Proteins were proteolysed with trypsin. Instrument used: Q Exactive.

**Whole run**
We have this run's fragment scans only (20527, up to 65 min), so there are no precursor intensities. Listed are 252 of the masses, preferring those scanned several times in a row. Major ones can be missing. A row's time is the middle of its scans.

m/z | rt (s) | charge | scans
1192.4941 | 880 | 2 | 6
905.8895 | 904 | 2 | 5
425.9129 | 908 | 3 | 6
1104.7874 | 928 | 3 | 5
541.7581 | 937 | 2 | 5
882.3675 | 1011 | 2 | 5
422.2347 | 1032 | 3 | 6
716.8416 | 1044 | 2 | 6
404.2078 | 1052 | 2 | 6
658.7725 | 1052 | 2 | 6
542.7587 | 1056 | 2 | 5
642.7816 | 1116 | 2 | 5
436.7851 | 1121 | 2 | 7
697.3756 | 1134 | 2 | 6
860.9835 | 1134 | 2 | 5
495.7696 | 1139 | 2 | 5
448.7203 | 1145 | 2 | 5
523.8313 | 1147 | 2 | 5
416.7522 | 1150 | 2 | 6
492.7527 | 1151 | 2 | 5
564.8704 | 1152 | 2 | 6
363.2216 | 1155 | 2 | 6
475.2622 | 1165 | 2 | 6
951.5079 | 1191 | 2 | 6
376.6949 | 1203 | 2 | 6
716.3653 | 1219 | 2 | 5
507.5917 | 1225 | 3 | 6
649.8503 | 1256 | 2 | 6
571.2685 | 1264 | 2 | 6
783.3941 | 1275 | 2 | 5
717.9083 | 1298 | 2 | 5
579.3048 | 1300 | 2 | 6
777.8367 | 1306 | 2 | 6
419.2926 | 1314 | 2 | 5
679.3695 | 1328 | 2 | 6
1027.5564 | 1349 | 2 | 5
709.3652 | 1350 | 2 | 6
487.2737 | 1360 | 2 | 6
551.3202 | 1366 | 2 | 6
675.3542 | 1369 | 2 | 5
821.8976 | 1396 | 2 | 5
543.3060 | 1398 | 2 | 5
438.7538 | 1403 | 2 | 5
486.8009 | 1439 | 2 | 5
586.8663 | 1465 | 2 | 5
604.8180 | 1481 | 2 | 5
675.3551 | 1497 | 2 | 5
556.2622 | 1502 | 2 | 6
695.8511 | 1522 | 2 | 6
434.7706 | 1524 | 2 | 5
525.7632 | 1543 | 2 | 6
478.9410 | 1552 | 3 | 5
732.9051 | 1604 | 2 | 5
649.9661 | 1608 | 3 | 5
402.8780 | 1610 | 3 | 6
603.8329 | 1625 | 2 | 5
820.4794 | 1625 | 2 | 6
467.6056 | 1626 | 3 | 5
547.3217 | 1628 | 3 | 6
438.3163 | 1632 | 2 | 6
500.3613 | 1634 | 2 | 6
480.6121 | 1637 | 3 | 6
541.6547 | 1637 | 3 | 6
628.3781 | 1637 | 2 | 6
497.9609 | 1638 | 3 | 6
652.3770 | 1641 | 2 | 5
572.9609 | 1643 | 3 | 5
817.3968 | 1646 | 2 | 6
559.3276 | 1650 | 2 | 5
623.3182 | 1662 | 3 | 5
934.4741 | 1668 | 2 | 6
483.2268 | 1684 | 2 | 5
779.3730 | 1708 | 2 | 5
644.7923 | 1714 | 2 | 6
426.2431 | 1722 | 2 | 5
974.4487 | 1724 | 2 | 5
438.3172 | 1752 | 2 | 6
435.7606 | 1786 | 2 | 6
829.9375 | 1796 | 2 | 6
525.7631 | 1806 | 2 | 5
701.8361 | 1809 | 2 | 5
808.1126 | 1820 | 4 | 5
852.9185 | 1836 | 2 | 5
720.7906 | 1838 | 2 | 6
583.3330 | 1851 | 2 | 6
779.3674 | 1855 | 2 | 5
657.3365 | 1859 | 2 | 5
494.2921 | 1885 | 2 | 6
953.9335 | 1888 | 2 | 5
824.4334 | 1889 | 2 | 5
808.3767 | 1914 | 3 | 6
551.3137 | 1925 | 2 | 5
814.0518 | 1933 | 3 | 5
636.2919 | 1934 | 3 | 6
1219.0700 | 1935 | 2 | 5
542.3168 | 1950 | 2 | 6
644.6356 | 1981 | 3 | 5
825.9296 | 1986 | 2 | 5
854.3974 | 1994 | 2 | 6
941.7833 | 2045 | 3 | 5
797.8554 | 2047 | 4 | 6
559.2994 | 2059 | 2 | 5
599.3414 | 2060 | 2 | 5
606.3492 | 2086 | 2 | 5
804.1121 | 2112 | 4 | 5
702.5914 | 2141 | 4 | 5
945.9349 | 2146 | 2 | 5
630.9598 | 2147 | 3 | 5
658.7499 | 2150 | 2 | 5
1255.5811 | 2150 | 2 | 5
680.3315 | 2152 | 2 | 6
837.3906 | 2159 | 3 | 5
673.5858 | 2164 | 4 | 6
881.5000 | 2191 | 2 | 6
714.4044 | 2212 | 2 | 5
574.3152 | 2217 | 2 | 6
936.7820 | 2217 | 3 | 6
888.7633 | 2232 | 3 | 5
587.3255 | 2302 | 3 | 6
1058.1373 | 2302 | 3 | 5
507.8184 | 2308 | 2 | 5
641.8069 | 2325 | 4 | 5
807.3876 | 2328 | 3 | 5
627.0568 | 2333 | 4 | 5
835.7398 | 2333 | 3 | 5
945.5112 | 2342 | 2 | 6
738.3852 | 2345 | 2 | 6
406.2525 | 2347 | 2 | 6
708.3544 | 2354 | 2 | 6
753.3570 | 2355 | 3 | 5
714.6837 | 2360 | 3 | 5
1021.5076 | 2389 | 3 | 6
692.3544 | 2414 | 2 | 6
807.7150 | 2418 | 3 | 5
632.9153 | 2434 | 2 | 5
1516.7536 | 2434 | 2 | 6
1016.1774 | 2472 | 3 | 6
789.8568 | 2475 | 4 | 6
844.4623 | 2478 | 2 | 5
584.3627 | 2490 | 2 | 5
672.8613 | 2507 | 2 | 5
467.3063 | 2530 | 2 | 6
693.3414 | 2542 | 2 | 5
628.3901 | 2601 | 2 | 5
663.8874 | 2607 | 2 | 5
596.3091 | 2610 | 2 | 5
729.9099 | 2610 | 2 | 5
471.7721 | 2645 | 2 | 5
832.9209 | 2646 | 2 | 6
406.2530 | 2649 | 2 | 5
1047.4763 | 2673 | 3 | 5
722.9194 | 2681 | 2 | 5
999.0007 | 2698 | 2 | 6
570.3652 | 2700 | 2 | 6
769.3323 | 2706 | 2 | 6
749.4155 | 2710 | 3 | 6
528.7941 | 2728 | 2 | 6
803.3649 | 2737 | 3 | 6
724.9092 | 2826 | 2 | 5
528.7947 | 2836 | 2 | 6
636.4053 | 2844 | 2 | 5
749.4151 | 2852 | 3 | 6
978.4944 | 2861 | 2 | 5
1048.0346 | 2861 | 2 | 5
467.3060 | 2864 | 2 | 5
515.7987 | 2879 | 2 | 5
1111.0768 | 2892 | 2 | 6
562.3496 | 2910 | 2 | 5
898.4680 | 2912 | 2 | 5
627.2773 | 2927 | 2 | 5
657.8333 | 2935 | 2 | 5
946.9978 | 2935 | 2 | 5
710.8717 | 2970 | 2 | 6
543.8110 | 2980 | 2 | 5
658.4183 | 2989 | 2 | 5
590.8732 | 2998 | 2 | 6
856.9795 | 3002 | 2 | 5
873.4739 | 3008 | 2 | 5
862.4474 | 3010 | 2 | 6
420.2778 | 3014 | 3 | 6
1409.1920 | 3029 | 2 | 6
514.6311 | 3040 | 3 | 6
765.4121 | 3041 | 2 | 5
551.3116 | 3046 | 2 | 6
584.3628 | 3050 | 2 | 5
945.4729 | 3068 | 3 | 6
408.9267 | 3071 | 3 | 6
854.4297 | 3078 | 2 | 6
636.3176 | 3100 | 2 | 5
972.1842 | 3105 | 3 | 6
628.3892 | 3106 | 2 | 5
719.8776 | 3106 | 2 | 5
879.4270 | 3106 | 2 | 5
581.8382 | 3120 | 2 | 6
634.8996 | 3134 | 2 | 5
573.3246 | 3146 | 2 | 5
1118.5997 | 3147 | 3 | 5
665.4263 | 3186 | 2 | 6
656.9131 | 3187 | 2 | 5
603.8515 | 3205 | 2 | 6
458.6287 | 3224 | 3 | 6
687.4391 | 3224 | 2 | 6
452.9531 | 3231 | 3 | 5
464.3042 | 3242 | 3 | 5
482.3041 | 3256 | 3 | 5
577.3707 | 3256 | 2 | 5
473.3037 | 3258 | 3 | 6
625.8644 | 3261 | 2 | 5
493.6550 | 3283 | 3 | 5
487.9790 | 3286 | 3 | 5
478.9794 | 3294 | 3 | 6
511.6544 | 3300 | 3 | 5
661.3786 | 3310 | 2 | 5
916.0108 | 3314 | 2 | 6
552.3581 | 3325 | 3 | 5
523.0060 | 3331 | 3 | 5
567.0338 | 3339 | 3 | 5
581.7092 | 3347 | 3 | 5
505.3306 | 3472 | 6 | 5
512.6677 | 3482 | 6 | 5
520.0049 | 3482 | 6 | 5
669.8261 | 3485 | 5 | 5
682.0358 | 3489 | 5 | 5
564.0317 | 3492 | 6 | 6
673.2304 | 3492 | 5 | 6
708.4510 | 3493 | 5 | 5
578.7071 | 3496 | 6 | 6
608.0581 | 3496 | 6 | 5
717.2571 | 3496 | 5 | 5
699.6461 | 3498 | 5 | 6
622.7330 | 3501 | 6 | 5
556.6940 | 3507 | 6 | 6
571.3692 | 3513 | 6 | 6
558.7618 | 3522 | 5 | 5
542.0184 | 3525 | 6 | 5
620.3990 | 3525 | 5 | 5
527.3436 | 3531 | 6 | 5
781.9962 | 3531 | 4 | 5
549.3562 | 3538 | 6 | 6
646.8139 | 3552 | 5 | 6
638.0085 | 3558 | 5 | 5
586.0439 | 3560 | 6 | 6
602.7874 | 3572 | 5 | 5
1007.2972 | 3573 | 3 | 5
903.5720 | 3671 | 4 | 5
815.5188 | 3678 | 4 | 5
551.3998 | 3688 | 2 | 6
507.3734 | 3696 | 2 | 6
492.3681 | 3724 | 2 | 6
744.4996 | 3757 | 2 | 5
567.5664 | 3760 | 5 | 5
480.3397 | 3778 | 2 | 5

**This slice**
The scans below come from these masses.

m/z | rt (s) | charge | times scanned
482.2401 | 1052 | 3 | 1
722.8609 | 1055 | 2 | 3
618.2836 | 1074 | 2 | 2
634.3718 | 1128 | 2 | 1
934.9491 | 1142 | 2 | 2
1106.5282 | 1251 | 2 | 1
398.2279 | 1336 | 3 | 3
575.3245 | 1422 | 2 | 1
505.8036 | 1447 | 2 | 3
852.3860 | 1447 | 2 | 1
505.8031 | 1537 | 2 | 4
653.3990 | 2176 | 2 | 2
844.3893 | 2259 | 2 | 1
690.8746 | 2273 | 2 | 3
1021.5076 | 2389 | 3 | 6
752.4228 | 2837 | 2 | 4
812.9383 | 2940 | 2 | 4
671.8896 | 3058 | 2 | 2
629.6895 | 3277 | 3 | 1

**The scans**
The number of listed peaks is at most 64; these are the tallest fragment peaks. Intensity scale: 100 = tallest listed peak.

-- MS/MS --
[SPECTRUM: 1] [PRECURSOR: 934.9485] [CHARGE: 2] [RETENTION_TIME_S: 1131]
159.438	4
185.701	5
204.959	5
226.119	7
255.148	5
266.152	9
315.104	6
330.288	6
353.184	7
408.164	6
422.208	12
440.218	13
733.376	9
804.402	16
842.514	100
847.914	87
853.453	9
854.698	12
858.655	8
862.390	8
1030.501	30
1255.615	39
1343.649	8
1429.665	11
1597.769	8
Ions assigned: 804.40 y_7, 1030.50 y_9, 1255.62 y_11, 1429.67 y_13, 1597.77 y_15, 847.91 y_16^2, 440.22 b_5, 422.21 b_5-18, 226.12 internal-PQ, 266.15 internal-PPA, 353.18 internal-SPPA
Assignment: SSPPASSPQPEAPTSSWR
Reliability: fairly confident

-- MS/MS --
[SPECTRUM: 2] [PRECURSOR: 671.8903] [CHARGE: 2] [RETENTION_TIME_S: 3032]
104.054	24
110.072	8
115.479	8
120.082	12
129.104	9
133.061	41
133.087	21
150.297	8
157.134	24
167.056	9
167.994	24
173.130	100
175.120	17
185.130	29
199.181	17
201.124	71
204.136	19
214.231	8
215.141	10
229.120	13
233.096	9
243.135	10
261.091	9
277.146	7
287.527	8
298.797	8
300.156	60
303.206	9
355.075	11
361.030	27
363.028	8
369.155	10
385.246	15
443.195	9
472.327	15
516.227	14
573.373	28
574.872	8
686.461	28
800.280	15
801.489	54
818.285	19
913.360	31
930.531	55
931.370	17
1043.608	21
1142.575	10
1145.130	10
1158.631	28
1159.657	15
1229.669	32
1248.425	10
Ions assigned: 175.12 y_1, 472.33 y_4, 573.37 y_5, 686.46 y_6, 801.49 y_7, 930.53 y_8, 1043.61 y_9, 1158.63 y_10, 1229.67 y_11, 185.13 b_2, 300.16 b_3, 157.13 a_2
Assignment: IADIEDLTLLAR
Reliability: confident

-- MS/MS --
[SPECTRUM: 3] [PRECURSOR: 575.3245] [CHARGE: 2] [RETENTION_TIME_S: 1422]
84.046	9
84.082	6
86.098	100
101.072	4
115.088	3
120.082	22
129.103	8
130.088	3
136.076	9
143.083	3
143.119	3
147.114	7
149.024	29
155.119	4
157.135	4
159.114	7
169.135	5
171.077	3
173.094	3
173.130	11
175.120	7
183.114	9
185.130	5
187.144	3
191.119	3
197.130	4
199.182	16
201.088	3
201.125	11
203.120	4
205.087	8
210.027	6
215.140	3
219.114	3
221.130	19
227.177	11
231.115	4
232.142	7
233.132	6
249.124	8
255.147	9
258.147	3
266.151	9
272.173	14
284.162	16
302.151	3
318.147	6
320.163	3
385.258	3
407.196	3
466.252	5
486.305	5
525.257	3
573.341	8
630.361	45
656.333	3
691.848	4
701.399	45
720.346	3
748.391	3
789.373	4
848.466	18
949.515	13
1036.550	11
Ions assigned: 175.12 y_1, 272.17 y_2, 385.26 y_3, 486.31 y_4, 573.34 y_5, 630.36 y_6, 701.40 y_7, 848.47 y_8, 949.52 y_9, 1036.55 y_10, 201.13 b_2, 255.15 y_2-17, 466.25 y_9-18^2, 183.11 b_2-18, 284.16 b_3-18, 173.13 a_2, 187.14 internal-TI-28, 191.12 internal-FA-28, 197.13 internal-TI-18, 215.14 internal-TI, 219.11 internal-FA, 221.13 internal-TF-28, 231.12 internal-TF-18, 249.12 internal-TF, 302.15 internal-TFA-18, 320.16 internal-TFA, 407.20 internal-STFA, 86.10 Imm-L/I, 120.08 Imm-F
Assignment: ISTFAGSTIPR
Reliability: tentative
Alternative assignments: ISTFAGSTLPR - tentative
Mass alone cannot separate the I and L versions.

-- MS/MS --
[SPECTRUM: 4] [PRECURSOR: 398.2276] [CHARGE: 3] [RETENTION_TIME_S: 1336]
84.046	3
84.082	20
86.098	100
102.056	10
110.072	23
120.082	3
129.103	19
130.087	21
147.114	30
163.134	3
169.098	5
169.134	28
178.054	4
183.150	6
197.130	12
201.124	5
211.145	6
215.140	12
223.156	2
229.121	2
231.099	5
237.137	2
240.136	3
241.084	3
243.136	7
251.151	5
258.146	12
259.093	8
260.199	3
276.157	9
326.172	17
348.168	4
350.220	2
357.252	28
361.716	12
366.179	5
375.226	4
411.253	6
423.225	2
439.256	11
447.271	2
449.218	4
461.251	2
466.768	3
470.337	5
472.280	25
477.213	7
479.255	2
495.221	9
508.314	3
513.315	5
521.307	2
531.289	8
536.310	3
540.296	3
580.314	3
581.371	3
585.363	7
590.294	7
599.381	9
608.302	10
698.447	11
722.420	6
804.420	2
Ions assigned: 147.11 y_1, 276.16 y_2, 375.23 y_3, 472.28 y_4, 585.36 y_5, 722.42 y_6, 361.72 y_6^2, 411.25 y_7^2, 540.30 y_9^2, 243.14 b_2, 608.30 b_5, 129.10 y_1-18, 130.09 y_1-17, 258.15 y_2-18, 466.77 y_8-18^2, 531.29 y_9-18^2, 590.29 b_5-18, 215.14 a_2, 580.31 a_5, 169.13 internal-PV-28, 183.15 internal-LP-28, 197.13 internal-PV, 201.12 internal-EV-28, 211.15 internal-LP, 223.16 internal-HL-28, 229.12 internal-EV, 231.10 internal-EE-28, 237.14 internal-VH, 241.08 internal-EE-18, 251.15 internal-HL, 259.09 internal-EE, 326.17 internal-PVE, 348.17 internal-EVH-18, 350.22 internal-VHL, 366.18 internal-EVH, 439.26 internal-LPVE, 447.27 internal-VHLP, 495.22 internal-EEVH, 84.05 Imm-E-18, 84.08 Imm-K-17, 86.10 Imm-L/I, 102.06 Imm-E, 110.07 Imm-H
Assignment: IEEVHLPVEK
Reliability: confident

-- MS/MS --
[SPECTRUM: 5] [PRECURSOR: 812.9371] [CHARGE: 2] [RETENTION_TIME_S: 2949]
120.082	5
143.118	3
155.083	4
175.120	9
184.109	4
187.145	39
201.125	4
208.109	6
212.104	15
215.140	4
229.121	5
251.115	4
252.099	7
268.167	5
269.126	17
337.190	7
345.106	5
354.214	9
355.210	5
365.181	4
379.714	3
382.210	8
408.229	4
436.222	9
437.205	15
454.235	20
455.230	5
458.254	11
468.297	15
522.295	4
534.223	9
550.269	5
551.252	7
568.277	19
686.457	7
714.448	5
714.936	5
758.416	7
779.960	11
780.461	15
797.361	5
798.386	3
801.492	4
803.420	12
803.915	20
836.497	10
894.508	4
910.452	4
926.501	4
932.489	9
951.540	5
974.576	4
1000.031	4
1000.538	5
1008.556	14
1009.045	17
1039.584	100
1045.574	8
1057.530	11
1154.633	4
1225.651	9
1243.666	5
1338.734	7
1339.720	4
Ions assigned: 175.12 y_1, 458.25 y_3, 797.36 y_6, 910.45 y_7, 1057.53 y_8, 454.24 b_4, 208.11 b_2-18, 436.22 b_4-18, 437.21 b_4-17, 803.42 precursor-18^2, 803.92 precursor-17^2, 120.08 Imm-F
Assignment: QPIDIFLSHDWPR picked at isotope +1
Reliability: fairly confident

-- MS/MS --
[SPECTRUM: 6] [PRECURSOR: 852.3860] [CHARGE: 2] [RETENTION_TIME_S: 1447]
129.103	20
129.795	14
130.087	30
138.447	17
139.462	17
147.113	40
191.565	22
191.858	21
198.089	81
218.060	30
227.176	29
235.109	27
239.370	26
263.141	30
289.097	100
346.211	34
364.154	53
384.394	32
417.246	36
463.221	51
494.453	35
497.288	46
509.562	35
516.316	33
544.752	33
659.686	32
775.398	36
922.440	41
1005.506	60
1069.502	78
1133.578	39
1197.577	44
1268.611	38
Ions assigned: 147.11 y_1, 346.21 y_3, 417.25 y_4, 775.40 y_7, 922.44 y_8, 1069.50 y_9, 1197.58 y_10, 1268.61 y_11, 218.06 b_2, 289.10 b_3, 129.10 y_1-18, 130.09 y_1-17, 1005.51 y_9-64
Assignment: GC[Carbamidomethyl]AFAQFM[Oxidation]TQEAAQK
Reliability: confident

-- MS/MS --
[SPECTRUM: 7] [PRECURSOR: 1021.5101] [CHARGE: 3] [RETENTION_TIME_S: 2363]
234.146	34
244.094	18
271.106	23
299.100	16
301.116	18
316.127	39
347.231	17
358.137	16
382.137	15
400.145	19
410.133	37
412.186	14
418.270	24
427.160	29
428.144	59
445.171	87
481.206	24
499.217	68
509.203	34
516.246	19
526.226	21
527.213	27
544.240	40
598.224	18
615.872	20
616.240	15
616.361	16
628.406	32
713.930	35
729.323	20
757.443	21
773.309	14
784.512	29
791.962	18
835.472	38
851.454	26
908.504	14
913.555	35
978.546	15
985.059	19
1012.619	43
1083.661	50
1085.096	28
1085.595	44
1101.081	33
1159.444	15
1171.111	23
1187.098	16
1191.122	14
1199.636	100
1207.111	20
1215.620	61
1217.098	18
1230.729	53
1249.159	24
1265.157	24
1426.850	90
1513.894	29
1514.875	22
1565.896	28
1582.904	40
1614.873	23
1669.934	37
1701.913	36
Ions assigned: 234.15 y_2, 347.23 y_3, 418.27 y_4, 628.41 y_6, 784.51 y_7, 913.56 y_8, 1012.62 y_9, 1083.66 y_10, 1230.73 y_11, 615.87 y_11^2, 1426.85 y_13, 713.93 y_13^2, 1513.89 y_14, 757.44 y_14^2, 316.13 b_4, 445.17 b_5, 544.24 b_6, 299.10 b_4-17, 427.16 b_5-18, 428.14 b_5-17, 526.23 b_6-18, 527.21 b_6-17, 516.25 a_6, 244.09 internal-NE, 301.12 internal-GNE, 358.14 internal-GGNE
Assignment: SGGNEVSGDGGSGQISC[Carbamidomethyl]SPVFAVERPIALSK
Reliability: fairly confident

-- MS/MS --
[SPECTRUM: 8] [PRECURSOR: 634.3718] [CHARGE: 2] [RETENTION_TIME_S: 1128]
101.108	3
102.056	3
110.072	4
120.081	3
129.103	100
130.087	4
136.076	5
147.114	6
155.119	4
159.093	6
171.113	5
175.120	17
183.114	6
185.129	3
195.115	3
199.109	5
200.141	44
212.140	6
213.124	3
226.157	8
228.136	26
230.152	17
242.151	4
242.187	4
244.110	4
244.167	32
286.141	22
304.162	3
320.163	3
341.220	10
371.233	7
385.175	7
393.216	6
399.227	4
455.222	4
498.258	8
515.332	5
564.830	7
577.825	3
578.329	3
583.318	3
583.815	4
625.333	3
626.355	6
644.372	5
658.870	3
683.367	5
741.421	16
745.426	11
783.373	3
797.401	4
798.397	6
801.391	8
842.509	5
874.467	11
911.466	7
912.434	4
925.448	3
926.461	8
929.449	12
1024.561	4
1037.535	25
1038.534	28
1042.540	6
Ions assigned: 147.11 y_1, 244.17 y_2, 644.37 y_6, 741.42 y_7, 577.83 y_11^2, 171.11 b_2, 286.14 b_3, 399.23 b_4, 1024.56 b_10, 129.10 y_1-18, 130.09 y_1-17, 226.16 y_2-18, 626.36 y_6-18, 371.23 a_4, 101.11 Imm-K, 102.06 Imm-E, 578.33 y_11^2 iso1
Assignment: IGDLKPTGEIPK
Reliability: confident
Further peaks fit a co-eluting peptide: TKYETELNLR/2 at m/z 633.84, with 175.12 y_1, 230.15 b_2, 393.22 b_3, 515.33 y_4, 745.43 y_6, 874.47 y_7, 1037.54 y_8

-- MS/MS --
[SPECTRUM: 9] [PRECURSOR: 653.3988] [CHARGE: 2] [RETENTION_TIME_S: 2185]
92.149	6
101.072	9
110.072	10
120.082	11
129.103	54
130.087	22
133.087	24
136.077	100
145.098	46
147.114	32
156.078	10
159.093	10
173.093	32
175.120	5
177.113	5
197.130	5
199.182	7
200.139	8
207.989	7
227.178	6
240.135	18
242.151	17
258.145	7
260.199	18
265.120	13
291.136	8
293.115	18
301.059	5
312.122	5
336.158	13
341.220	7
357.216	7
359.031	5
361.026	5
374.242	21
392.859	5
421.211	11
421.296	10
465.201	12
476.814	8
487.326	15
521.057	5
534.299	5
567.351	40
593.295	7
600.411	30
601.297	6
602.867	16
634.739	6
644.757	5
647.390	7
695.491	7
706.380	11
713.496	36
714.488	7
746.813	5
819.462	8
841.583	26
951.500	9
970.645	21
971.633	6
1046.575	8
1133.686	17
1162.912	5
Ions assigned: 147.11 y_1, 260.20 y_2, 374.24 y_3, 487.33 y_4, 600.41 y_5, 713.50 y_6, 841.58 y_7, 421.30 y_7^2, 970.65 y_8, 1133.69 y_9, 567.35 y_9^2, 602.87 y_10^2, 173.09 b_2, 336.16 b_3, 465.20 b_4, 593.30 b_5, 706.38 b_6, 819.46 b_7, 129.10 y_1-18, 130.09 y_1-17, 357.22 y_3-17, 476.81 y_8-18^2, 145.10 a_2, 199.18 internal-IL-28, 227.18 internal-IL, 240.14 internal-EK-18, 258.15 internal-EK, 265.12 internal-YE-28, 293.12 internal-YE, 341.22 internal-LLN, 421.21 internal-YEK, 534.30 internal-YEKI, 136.08 Imm-Y
Assignment: TAYEKILLNLK
Reliability: confident

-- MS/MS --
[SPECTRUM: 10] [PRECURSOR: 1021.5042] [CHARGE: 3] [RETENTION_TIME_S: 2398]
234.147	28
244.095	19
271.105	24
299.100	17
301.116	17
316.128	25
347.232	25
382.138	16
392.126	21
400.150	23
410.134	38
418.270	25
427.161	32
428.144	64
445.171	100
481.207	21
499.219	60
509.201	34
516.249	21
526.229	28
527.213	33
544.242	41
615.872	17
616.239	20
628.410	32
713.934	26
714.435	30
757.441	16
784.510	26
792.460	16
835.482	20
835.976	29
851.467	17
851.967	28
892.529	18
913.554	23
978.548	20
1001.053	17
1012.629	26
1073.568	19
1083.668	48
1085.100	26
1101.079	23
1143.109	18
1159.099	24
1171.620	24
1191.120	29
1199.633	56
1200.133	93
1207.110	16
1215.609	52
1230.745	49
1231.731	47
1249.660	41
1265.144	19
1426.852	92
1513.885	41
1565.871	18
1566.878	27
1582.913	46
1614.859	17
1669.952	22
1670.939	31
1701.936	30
The same precursor as scan 7. Recurring here: that scan's y_8, y_9, y_10, y_11^2, y_13, y_13^2, y_14 and y_14^2.
Ions assigned: 234.15 y_2, 347.23 y_3, 418.27 y_4, 628.41 y_6, 784.51 y_7, 913.55 y_8, 1012.63 y_9, 1083.67 y_10, 615.87 y_11^2, 1426.85 y_13, 713.93 y_13^2, 1513.89 y_14, 757.44 y_14^2, 316.13 b_4, 445.17 b_5, 544.24 b_6, 299.10 b_4-17, 427.16 b_5-18, 428.14 b_5-17, 526.23 b_6-18, 527.21 b_6-17, 516.25 a_6, 301.12 internal-GNE, 714.44 y_13^2 iso1
Assignment: SGGNEVSGDGGSGQISC[Carbamidomethyl]SPVFAVERPIALSK
Reliability: fairly confident

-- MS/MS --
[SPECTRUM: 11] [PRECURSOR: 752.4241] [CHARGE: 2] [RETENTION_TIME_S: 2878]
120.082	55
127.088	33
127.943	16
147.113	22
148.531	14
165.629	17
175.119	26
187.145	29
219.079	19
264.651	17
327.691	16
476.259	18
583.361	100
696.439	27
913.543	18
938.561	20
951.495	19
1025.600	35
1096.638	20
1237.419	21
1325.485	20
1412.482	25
Ions assigned: 175.12 y_1, 583.36 y_5, 696.44 y_6, 938.56 y_8, 1025.60 y_9, 1096.64 y_10, 219.08 internal-M[Oxidation]A, 120.08 Imm-F
Assignment: IFM[Oxidation]ASEILPPTLR
Reliability: confident

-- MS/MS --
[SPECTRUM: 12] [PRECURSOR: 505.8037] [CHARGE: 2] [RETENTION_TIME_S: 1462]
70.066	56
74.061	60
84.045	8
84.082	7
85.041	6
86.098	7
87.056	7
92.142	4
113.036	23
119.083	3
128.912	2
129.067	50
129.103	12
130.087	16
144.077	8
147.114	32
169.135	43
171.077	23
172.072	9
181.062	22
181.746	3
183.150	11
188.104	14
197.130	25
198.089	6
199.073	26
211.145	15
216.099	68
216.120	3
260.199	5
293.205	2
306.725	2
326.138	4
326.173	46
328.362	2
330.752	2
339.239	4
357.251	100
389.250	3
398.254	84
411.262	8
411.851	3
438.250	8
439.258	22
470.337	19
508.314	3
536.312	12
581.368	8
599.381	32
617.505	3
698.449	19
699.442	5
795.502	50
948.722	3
Ions assigned: 147.11 y_1, 260.20 y_2, 357.25 y_3, 470.34 y_4, 599.38 y_5, 698.45 y_6, 795.50 y_7, 398.25 y_7^2, 216.10 b_2, 129.10 y_1-18, 130.09 y_1-17, 339.24 y_3-18, 581.37 y_5-18, 389.25 y_7-18^2, 198.09 b_2-18, 199.07 b_2-17, 74.06 a_1, 188.10 a_2, 169.14 internal-PV-28, 183.15 internal-IP-28, 197.13 internal-PV, 211.15 internal-IP, 326.17 internal-PVE, 439.26 internal-PVEI, 536.31 internal-PVEIP, 70.07 Imm-P, 84.05 Imm-E-18, 84.08 Imm-K-17, 86.10 Imm-L/I, 87.06 Imm-N
Assignment: TNPVEIPIK
Reliability: confident

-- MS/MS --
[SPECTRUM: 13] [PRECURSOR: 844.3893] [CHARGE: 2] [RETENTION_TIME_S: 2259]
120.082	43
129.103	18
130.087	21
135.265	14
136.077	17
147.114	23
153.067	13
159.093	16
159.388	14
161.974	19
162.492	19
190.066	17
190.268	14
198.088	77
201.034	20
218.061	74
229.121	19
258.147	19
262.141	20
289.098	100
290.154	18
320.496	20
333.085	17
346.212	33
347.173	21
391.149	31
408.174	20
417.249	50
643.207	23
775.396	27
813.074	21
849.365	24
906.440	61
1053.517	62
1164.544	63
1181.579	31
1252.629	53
Relative to scan 6, this peptide measures about 15.99 Da lighter. The peaks in common include scan 6's b_2, b_3, y_1, y_3, y_4 and y_7. Moved by the same mass: scan 6's y_8 to 906.44, y_9 to 1053.52, y_10 to 1181.58, y_11 to 1252.63.
Ions assigned: 147.11 y_1, 346.21 y_3, 417.25 y_4, 775.40 y_7, 906.44 y_8, 1053.52 y_9, 1181.58 y_10, 1252.63 y_11, 218.06 b_2, 289.10 b_3, 129.10 y_1-18, 130.09 y_1-17, 258.15 y_2-17, 1164.54 y_10-17, 190.07 a_2, 290.15 internal-AFA, 347.17 internal-FAQ, 120.08 Imm-F
Assignment: GC[Carbamidomethyl]AFAQFMTQEAAQK
Reliability: confident

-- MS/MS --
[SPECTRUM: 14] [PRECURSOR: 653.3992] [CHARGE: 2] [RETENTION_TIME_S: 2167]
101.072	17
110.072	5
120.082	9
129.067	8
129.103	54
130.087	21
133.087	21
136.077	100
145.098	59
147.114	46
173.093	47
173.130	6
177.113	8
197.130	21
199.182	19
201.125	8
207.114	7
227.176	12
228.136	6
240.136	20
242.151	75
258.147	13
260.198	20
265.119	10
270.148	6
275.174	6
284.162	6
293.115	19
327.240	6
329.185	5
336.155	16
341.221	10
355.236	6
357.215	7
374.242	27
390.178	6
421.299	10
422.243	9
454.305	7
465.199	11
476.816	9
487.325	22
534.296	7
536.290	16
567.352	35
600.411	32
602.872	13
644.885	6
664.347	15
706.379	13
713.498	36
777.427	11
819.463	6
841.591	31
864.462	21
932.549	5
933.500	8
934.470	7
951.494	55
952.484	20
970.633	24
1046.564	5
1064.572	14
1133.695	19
Same precursor as scan 9 and at about the same time. Recurring here: scan 9's y_5, y_6, y_7, y_7^2, y_8, y_9, y_9^2 and y_10^2.
Ions assigned: 147.11 y_1, 260.20 y_2, 374.24 y_3, 487.33 y_4, 600.41 y_5, 713.50 y_6, 841.59 y_7, 421.30 y_7^2, 970.63 y_8, 1133.70 y_9, 567.35 y_9^2, 602.87 y_10^2, 173.09 b_2, 336.16 b_3, 465.20 b_4, 706.38 b_6, 819.46 b_7, 932.55 b_8, 129.10 y_1-18, 130.09 y_1-17, 357.22 y_3-17, 476.82 y_8-18^2, 145.10 a_2, 644.89 precursor-17^2, 199.18 internal-IL-28, 227.18 internal-IL, 228.14 internal-LN, 240.14 internal-EK-18, 258.15 internal-EK, 265.12 internal-YE-28, 293.12 internal-YE, 341.22 internal-LLN, 454.31 internal-ILLN, 534.30 internal-YEKI, 136.08 Imm-Y
Assignment: TAYEKILLNLK
Reliability: confident
Further peaks fit a co-eluting peptide: GALLSSIQNFQK/2 at m/z 653.37, with 129.07 b_2, 242.15 b_3, 275.17 y_2, 355.24 b_4, 422.24 y_3, 664.35 y_5, 777.43 y_6, 864.46 y_7, 951.49 y_8, 1064.57 y_9

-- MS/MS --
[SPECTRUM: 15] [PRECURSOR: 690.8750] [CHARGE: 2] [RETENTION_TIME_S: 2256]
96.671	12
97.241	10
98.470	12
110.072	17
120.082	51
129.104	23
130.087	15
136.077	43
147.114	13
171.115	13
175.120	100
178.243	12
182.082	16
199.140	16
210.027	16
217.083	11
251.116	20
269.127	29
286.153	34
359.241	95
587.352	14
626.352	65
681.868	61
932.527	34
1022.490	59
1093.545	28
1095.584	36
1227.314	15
Ions assigned: 175.12 y_1, 359.24 y_3, 587.35 y_5, 932.53 y_8, 1095.58 y_9, 626.35 y_10^2, 286.15 b_2, 1022.49 b_8, 1093.55 b_9, 269.13 b_2-17, 681.87 precursor-18^2, 120.08 Imm-F, 136.08 Imm-Y
Assignment: ERYPTFIDALR
Reliability: confident

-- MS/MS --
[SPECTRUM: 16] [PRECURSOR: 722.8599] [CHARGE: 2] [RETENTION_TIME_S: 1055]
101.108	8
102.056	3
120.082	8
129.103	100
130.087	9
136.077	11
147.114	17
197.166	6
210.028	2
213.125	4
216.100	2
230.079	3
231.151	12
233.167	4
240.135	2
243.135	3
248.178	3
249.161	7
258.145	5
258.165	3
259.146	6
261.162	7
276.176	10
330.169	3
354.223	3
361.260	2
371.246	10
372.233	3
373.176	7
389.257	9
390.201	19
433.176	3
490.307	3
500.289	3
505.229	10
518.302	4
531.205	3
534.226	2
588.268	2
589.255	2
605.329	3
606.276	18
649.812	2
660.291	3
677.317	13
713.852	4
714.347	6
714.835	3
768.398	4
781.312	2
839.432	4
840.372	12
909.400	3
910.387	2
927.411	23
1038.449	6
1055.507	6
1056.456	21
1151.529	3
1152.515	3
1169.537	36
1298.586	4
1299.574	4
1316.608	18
Ions assigned: 147.11 y_1, 390.20 y_3, 505.23 y_4, 606.28 y_5, 677.32 y_6, 840.37 y_7, 927.41 y_8, 1056.46 y_9, 1316.61 y_11, 276.18 b_2, 389.26 b_3, 518.30 b_4, 605.33 b_5, 768.40 b_6, 839.43 b_7, 1055.51 b_9, 1298.59 b_11, 649.81 b_11^2, 129.10 y_1-18, 130.09 y_1-17, 258.15 y_2-18, 373.18 y_3-17, 588.27 y_5-18, 589.26 y_5-17, 660.29 y_6-17, 909.40 y_8-18, 910.39 y_8-17, 1038.45 y_9-18, 1299.57 y_11-17, 258.17 b_2-18, 259.15 b_2-17, 371.25 b_3-18, 372.23 b_3-17, 500.29 b_4-18, 1151.53 b_10-18, 1152.52 b_10-17, 101.11 a_1, 248.18 a_2, 361.26 a_3, 490.31 a_4, 713.85 precursor-18^2, 714.35 precursor-17^2, 230.08 internal-DN, 233.17 internal-FL-28, 243.14 internal-LE, 261.16 internal-FL, 330.17 internal-LES, 102.06 Imm-E, 120.08 Imm-F, 136.08 Imm-Y
Assignment: KFLESYATDNEK
Reliability: confident

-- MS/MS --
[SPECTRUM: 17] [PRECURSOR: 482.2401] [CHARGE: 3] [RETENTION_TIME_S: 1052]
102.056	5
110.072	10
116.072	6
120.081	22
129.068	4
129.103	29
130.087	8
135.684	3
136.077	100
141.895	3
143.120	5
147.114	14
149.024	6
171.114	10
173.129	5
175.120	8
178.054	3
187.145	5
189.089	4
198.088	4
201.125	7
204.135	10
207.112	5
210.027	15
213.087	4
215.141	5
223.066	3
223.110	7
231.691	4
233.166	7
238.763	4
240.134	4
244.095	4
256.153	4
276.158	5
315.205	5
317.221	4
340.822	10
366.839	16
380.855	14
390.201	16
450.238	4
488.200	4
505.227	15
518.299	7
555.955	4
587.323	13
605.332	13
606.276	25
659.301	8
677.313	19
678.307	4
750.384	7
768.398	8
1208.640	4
Same neutral mass as scan 16, at another charge and at about the same time. Shared peaks include that scan's b_4, b_5, b_6, y_1, y_3, y_4, y_5 and y_6.
Ions assigned: 147.11 y_1, 276.16 y_2, 390.20 y_3, 505.23 y_4, 606.28 y_5, 677.31 y_6, 518.30 b_4, 605.33 b_5, 768.40 b_6, 129.10 y_1-18, 130.09 y_1-17, 488.20 y_4-17, 659.30 y_6-18, 587.32 b_5-18, 750.38 b_6-18, 244.10 internal-NE, 102.06 Imm-E, 120.08 Imm-F, 136.08 Imm-Y
Assignment: KFLESYATDNEK
Reliability: confident

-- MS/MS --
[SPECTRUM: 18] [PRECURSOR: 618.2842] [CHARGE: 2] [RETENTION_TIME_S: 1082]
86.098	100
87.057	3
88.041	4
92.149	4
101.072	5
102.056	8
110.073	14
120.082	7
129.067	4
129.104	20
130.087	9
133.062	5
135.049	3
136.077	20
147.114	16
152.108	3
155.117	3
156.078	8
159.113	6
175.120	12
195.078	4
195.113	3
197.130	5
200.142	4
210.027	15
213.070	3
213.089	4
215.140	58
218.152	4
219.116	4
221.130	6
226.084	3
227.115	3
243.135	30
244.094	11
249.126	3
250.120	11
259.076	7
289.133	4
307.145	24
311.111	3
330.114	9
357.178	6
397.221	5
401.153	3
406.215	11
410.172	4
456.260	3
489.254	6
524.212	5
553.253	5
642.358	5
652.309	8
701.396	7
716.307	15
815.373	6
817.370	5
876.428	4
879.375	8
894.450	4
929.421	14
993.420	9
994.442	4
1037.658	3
Ions assigned: 147.11 y_1, 307.15 y_2, 406.22 y_3, 553.25 y_4, 716.31 y_5, 879.38 y_6, 993.42 y_7, 243.14 b_2, 357.18 b_3, 929.42 b_7, 129.10 y_1-18, 130.09 y_1-17, 289.13 y_2-18, 489.25 y_4-64, 215.14 a_2, 226.08 internal-EN-18, 244.09 internal-EN, 86.10 Imm-L/I, 87.06 Imm-N, 102.06 Imm-E, 136.08 Imm-Y
Assignment: LENYYM[Oxidation]VC[Carbamidomethyl]K
Reliability: confident

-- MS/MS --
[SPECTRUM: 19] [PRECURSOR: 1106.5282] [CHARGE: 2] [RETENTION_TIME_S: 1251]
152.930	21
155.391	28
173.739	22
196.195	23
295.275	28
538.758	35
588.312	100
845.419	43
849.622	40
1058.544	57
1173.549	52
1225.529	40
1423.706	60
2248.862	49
Ions assigned: 588.31 y_6, 845.42 y_9, 1173.55 y_13, 1423.71 y_15, 1225.53 b_12
Assignment: SEQSNGSVLHDAAAAADSPAGTR
Reliability: tentative

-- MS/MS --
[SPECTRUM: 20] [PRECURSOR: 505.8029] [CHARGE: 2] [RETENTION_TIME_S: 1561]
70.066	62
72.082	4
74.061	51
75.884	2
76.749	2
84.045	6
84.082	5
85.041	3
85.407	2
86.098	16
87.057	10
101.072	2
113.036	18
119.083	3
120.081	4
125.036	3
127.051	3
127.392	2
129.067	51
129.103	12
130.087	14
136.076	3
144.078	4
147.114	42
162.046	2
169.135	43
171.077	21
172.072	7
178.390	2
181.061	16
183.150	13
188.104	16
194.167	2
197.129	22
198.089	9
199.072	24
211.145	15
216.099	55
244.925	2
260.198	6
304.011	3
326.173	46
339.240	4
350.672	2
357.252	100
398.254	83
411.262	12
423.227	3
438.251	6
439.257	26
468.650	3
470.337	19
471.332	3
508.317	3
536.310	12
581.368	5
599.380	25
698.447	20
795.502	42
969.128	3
The same precursor as scan 12, but 2 min later. Recurring here: scan 12's y_1, y_2, y_3, y_4, y_5, y_6, y_7 and y_7^2.
Ions assigned: 147.11 y_1, 260.20 y_2, 357.25 y_3, 470.34 y_4, 599.38 y_5, 698.45 y_6, 795.50 y_7, 398.25 y_7^2, 216.10 b_2, 129.10 y_1-18, 130.09 y_1-17, 339.24 y_3-18, 581.37 y_5-18, 198.09 b_2-18, 199.07 b_2-17, 74.06 a_1, 188.10 a_2, 169.14 internal-PV-28, 183.15 internal-IP-28, 197.13 internal-PV, 211.15 internal-IP, 326.17 internal-PVE, 439.26 internal-PVEI, 536.31 internal-PVEIP, 70.07 Imm-P, 72.08 Imm-V, 84.05 Imm-E-18, 84.08 Imm-K-17, 86.10 Imm-L/I, 87.06 Imm-N
Assignment: TNPVEIPIK
Reliability: confident

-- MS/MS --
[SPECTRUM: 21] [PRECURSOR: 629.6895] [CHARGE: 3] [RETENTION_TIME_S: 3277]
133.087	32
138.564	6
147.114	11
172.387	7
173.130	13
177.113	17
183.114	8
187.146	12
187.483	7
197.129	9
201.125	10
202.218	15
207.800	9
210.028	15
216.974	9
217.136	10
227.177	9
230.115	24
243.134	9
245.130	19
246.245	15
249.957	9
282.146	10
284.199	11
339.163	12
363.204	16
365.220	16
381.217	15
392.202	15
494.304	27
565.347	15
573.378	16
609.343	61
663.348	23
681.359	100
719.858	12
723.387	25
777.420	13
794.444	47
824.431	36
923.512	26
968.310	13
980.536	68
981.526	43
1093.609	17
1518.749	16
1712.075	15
Ions assigned: 147.11 y_1, 365.22 y_3, 183.11 y_3^2, 609.34 y_5, 723.39 y_6, 824.43 y_7, 923.51 y_8, 980.54 y_9, 1093.61 y_10, 230.12 b_2, 681.36 b_7, 794.44 b_8, 201.13 y_2-17, 663.35 b_7-18, 777.42 b_8-17, 217.14 internal-PF-28, 227.18 internal-IL, 245.13 internal-PF, 282.15 internal-PPS, 284.20 internal-ILG, 381.22 internal-PPSV, 392.20 internal-PFF, 494.30 internal-PPSVI
Assignment: TQAPPSVILGVTNPFFAK
Reliability: confident

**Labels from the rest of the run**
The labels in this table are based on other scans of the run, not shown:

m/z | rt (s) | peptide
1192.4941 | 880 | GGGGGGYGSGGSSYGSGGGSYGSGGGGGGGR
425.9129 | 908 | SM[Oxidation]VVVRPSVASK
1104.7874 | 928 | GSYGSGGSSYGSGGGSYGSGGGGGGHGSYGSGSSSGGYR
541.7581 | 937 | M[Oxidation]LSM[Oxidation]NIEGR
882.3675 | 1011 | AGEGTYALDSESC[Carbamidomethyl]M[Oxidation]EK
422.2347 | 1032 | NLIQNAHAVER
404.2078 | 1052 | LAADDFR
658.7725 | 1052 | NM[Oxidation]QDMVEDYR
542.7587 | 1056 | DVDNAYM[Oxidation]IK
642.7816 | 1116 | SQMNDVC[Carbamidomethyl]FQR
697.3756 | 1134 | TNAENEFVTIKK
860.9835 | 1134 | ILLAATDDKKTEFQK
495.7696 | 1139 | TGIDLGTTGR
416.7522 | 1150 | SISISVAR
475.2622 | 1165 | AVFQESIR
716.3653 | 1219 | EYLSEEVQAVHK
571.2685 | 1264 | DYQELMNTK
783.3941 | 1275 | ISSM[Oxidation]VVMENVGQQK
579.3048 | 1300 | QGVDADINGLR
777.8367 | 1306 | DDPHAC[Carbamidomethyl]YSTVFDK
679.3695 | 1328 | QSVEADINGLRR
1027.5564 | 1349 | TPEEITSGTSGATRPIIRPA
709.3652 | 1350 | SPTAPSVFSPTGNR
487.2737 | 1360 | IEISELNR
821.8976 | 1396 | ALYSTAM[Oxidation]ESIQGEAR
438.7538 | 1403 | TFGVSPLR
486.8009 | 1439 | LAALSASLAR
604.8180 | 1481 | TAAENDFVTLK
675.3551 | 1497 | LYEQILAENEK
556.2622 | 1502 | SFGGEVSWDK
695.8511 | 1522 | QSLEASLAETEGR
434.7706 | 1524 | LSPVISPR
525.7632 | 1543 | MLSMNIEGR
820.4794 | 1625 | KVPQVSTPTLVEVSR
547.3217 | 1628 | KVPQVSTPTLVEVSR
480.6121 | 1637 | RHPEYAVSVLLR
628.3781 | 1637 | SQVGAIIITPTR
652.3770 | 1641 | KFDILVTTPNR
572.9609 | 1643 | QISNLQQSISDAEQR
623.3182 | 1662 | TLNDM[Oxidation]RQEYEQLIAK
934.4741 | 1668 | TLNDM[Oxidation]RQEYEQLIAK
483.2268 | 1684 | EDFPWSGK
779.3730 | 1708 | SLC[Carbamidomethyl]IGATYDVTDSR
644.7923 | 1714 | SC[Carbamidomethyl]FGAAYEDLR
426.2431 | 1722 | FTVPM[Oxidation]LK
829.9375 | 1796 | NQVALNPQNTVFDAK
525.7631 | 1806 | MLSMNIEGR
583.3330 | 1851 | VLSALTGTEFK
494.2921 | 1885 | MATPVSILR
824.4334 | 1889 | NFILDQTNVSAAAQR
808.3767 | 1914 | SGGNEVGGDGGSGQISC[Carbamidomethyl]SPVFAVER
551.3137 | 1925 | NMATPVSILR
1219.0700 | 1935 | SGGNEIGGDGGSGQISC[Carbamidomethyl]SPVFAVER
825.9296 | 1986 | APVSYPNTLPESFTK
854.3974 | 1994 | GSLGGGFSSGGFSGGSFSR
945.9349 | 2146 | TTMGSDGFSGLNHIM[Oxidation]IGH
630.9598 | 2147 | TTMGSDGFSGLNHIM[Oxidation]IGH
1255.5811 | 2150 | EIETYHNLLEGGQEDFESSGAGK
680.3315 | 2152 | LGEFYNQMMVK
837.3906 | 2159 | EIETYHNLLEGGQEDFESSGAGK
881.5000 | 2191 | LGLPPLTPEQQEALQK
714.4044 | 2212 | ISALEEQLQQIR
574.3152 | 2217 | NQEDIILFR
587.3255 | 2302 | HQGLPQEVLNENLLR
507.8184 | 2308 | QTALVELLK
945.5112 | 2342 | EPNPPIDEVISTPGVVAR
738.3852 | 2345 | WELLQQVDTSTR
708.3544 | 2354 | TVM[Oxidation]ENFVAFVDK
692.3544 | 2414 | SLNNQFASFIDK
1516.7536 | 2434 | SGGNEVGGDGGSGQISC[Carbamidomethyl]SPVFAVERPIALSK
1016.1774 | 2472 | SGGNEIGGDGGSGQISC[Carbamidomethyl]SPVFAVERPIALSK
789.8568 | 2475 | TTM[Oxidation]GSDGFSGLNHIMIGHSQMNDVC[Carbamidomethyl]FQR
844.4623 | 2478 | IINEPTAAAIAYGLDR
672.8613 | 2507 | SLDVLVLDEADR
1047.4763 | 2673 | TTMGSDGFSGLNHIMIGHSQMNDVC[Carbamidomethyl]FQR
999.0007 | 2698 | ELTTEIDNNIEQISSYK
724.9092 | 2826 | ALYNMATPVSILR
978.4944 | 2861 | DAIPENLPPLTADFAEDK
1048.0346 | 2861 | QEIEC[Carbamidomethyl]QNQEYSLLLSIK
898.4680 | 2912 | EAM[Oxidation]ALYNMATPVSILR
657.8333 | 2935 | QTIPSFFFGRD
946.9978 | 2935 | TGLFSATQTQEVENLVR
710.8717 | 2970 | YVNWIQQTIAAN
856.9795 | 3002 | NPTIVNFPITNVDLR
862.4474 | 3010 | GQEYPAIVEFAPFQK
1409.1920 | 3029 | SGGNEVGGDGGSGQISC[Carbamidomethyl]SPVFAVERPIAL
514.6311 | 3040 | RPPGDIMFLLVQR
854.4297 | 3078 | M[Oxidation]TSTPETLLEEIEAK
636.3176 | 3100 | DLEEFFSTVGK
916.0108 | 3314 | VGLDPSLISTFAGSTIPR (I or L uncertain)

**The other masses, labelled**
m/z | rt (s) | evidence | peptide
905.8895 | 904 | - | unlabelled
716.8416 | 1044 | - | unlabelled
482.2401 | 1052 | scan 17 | KFLESYATDNEK
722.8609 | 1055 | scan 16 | KFLESYATDNEK
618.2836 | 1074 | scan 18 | LENYYM[Oxidation]VC[Carbamidomethyl]K
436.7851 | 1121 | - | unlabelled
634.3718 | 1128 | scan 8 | IGDLKPTGEIPK
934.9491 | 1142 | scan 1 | SSPPASSPQPEAPTSSWR
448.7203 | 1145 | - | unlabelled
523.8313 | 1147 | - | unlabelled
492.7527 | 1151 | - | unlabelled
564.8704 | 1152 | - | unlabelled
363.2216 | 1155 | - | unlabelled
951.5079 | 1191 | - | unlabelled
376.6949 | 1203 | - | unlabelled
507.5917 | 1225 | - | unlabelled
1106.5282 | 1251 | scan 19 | SEQSNGSVLHDAAAAADSPAGTR (uncertain)
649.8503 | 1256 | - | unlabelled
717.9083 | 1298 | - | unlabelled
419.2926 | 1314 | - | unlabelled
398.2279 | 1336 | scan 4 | IEEVHLPVEK
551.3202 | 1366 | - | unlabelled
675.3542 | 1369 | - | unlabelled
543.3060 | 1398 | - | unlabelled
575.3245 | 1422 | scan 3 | ISTFAGSTIPR (I or L uncertain)
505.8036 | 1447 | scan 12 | TNPVEIPIK
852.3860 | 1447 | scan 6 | GC[Carbamidomethyl]AFAQFM[Oxidation]TQEAAQK
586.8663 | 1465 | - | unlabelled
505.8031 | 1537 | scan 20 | TNPVEIPIK
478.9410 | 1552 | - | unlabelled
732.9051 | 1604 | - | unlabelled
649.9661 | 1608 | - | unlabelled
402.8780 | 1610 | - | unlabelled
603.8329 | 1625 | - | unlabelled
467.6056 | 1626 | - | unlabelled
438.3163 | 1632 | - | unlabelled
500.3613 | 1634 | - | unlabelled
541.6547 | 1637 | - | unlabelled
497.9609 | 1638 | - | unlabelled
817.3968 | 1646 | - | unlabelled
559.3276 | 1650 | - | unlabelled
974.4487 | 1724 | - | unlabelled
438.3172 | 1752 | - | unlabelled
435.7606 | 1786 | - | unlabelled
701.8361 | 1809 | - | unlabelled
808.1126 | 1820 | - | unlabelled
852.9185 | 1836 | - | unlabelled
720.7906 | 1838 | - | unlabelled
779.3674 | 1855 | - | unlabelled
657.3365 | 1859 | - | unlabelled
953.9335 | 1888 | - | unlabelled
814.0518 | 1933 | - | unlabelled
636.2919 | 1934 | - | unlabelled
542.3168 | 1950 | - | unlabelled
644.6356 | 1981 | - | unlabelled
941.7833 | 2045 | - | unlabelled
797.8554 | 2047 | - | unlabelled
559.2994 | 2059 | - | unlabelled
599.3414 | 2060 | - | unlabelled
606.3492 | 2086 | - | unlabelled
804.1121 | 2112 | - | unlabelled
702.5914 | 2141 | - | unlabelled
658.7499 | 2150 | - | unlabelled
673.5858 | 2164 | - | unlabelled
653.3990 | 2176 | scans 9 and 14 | TAYEKILLNLK
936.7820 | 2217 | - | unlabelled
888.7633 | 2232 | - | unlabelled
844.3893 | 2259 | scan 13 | GC[Carbamidomethyl]AFAQFMTQEAAQK
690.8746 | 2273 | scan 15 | ERYPTFIDALR
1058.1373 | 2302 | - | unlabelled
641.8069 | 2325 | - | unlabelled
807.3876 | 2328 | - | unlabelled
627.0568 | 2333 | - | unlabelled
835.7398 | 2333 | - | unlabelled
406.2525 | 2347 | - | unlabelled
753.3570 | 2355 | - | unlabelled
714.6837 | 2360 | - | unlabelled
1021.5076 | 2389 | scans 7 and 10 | SGGNEVSGDGGSGQISC[Carbamidomethyl]SPVFAVERPIALSK
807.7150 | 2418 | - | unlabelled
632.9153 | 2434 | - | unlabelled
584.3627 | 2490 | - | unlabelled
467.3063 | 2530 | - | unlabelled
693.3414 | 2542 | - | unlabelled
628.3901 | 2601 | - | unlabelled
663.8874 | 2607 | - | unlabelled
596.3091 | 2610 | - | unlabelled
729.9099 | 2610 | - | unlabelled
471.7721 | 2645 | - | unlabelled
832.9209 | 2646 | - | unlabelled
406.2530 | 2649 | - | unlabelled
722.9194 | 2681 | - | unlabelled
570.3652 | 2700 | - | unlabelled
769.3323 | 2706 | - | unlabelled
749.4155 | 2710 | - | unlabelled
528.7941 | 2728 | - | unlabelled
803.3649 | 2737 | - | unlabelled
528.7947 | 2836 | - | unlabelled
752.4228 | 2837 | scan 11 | IFM[Oxidation]ASEILPPTLR
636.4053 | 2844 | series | probably a PEG-type polymer or detergent, in a series with steps of C2H4O
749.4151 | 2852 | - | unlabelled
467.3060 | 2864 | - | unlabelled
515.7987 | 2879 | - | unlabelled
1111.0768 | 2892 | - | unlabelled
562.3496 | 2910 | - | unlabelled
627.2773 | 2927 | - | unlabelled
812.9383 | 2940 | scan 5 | QPIDIFLSHDWPR picked at isotope +1
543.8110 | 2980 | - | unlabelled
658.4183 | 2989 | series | probably a PEG-type polymer or detergent, in a series with steps of C2H4O
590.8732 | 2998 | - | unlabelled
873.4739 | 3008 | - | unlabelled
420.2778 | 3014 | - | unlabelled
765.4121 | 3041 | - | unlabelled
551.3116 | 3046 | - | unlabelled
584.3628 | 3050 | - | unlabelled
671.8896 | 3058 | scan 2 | IADIEDLTLLAR
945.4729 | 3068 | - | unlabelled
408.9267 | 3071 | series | probably a PEG-type polymer or detergent, in a series with steps of C2H4O
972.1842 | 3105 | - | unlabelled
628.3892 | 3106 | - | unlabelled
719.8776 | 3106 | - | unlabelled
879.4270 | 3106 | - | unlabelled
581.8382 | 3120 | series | probably a PEG-type polymer or detergent, in a series with steps of C2H4O
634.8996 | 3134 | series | probably a PEG-type polymer or detergent, in a series with steps of C2H4O
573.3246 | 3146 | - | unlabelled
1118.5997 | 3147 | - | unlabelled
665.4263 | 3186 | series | probably a PEG-type polymer or detergent, in a series with steps of C2H4O
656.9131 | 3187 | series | probably a PEG-type polymer or detergent, in a series with steps of C2H4O
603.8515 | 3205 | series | probably a PEG-type polymer or detergent, in a series with steps of C2H4O
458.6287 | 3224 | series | probably a PEG-type polymer or detergent, in a series with steps of C2H4O
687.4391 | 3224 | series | probably a PEG-type polymer or detergent, in a series with steps of C2H4O
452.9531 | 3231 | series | probably a PEG-type polymer or detergent, in a series with steps of C2H4O
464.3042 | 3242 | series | probably a PEG-type polymer or detergent, in a series with steps of C2H4O
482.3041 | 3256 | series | probably a PEG-type polymer or detergent, in a series with steps of C2H4O
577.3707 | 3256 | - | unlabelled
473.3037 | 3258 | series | probably a PEG-type polymer or detergent, in a series with steps of C2H4O
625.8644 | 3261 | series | probably a PEG-type polymer or detergent, in a series with steps of C2H4O
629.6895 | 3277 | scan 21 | TQAPPSVILGVTNPFFAK
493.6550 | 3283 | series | probably a PEG-type polymer or detergent, in a series with steps of C2H4O
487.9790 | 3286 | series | probably a PEG-type polymer or detergent, in a series with steps of C2H4O
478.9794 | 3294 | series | probably a PEG-type polymer or detergent, in a series with steps of C2H4O
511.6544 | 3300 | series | probably a PEG-type polymer or detergent, in a series with steps of C2H4O
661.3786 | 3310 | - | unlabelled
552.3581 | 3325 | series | probably a PEG-type polymer or detergent, in a series with steps of C2H4O
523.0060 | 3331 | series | probably a PEG-type polymer or detergent, in a series with steps of C2H4O
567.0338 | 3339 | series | probably a PEG-type polymer or detergent, in a series with steps of C2H4O
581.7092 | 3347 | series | probably a PEG-type polymer or detergent, in a series with steps of C2H4O
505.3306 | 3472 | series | probably a PEG-type polymer or detergent, in a series with steps of C2H4O
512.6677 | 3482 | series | probably a PEG-type polymer or detergent, in a series with steps of C2H4O
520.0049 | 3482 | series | probably a PEG-type polymer or detergent, in a series with steps of C2H4O
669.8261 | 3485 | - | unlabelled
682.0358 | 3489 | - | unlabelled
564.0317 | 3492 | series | probably a PEG-type polymer or detergent, in a series with steps of C2H4O
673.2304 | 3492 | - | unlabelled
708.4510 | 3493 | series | probably a PEG-type polymer or detergent, in a series with steps of C2H4O
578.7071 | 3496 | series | probably a PEG-type polymer or detergent, in a series with steps of C2H4O
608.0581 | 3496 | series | probably a PEG-type polymer or detergent, in a series with steps of C2H4O
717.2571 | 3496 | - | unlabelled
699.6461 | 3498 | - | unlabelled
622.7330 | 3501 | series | probably a PEG-type polymer or detergent, in a series with steps of C2H4O
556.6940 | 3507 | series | probably a PEG-type polymer or detergent, in a series with steps of C2H4O
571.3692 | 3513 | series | probably a PEG-type polymer or detergent, in a series with steps of C2H4O
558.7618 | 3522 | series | probably a PEG-type polymer or detergent, in a series with steps of C2H4O
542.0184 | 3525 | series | probably a PEG-type polymer or detergent, in a series with steps of C2H4O
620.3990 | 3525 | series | probably a PEG-type polymer or detergent, in a series with steps of C2H4O
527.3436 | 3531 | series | probably a PEG-type polymer or detergent, in a series with steps of C2H4O
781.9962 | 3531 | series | probably a PEG-type polymer or detergent, in a series with steps of C2H4O
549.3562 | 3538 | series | probably a PEG-type polymer or detergent, in a series with steps of C2H4O
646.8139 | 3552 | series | probably a PEG-type polymer or detergent, in a series with steps of C2H4O
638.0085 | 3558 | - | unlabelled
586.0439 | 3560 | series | probably a PEG-type polymer or detergent, in a series with steps of C2H4O
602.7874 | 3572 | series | probably a PEG-type polymer or detergent, in a series with steps of C2H4O
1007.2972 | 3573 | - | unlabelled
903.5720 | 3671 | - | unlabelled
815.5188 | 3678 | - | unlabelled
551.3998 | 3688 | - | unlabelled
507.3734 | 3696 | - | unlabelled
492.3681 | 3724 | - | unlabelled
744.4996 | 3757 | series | probably a PEG-type polymer or detergent, in a series with steps of C2H4O
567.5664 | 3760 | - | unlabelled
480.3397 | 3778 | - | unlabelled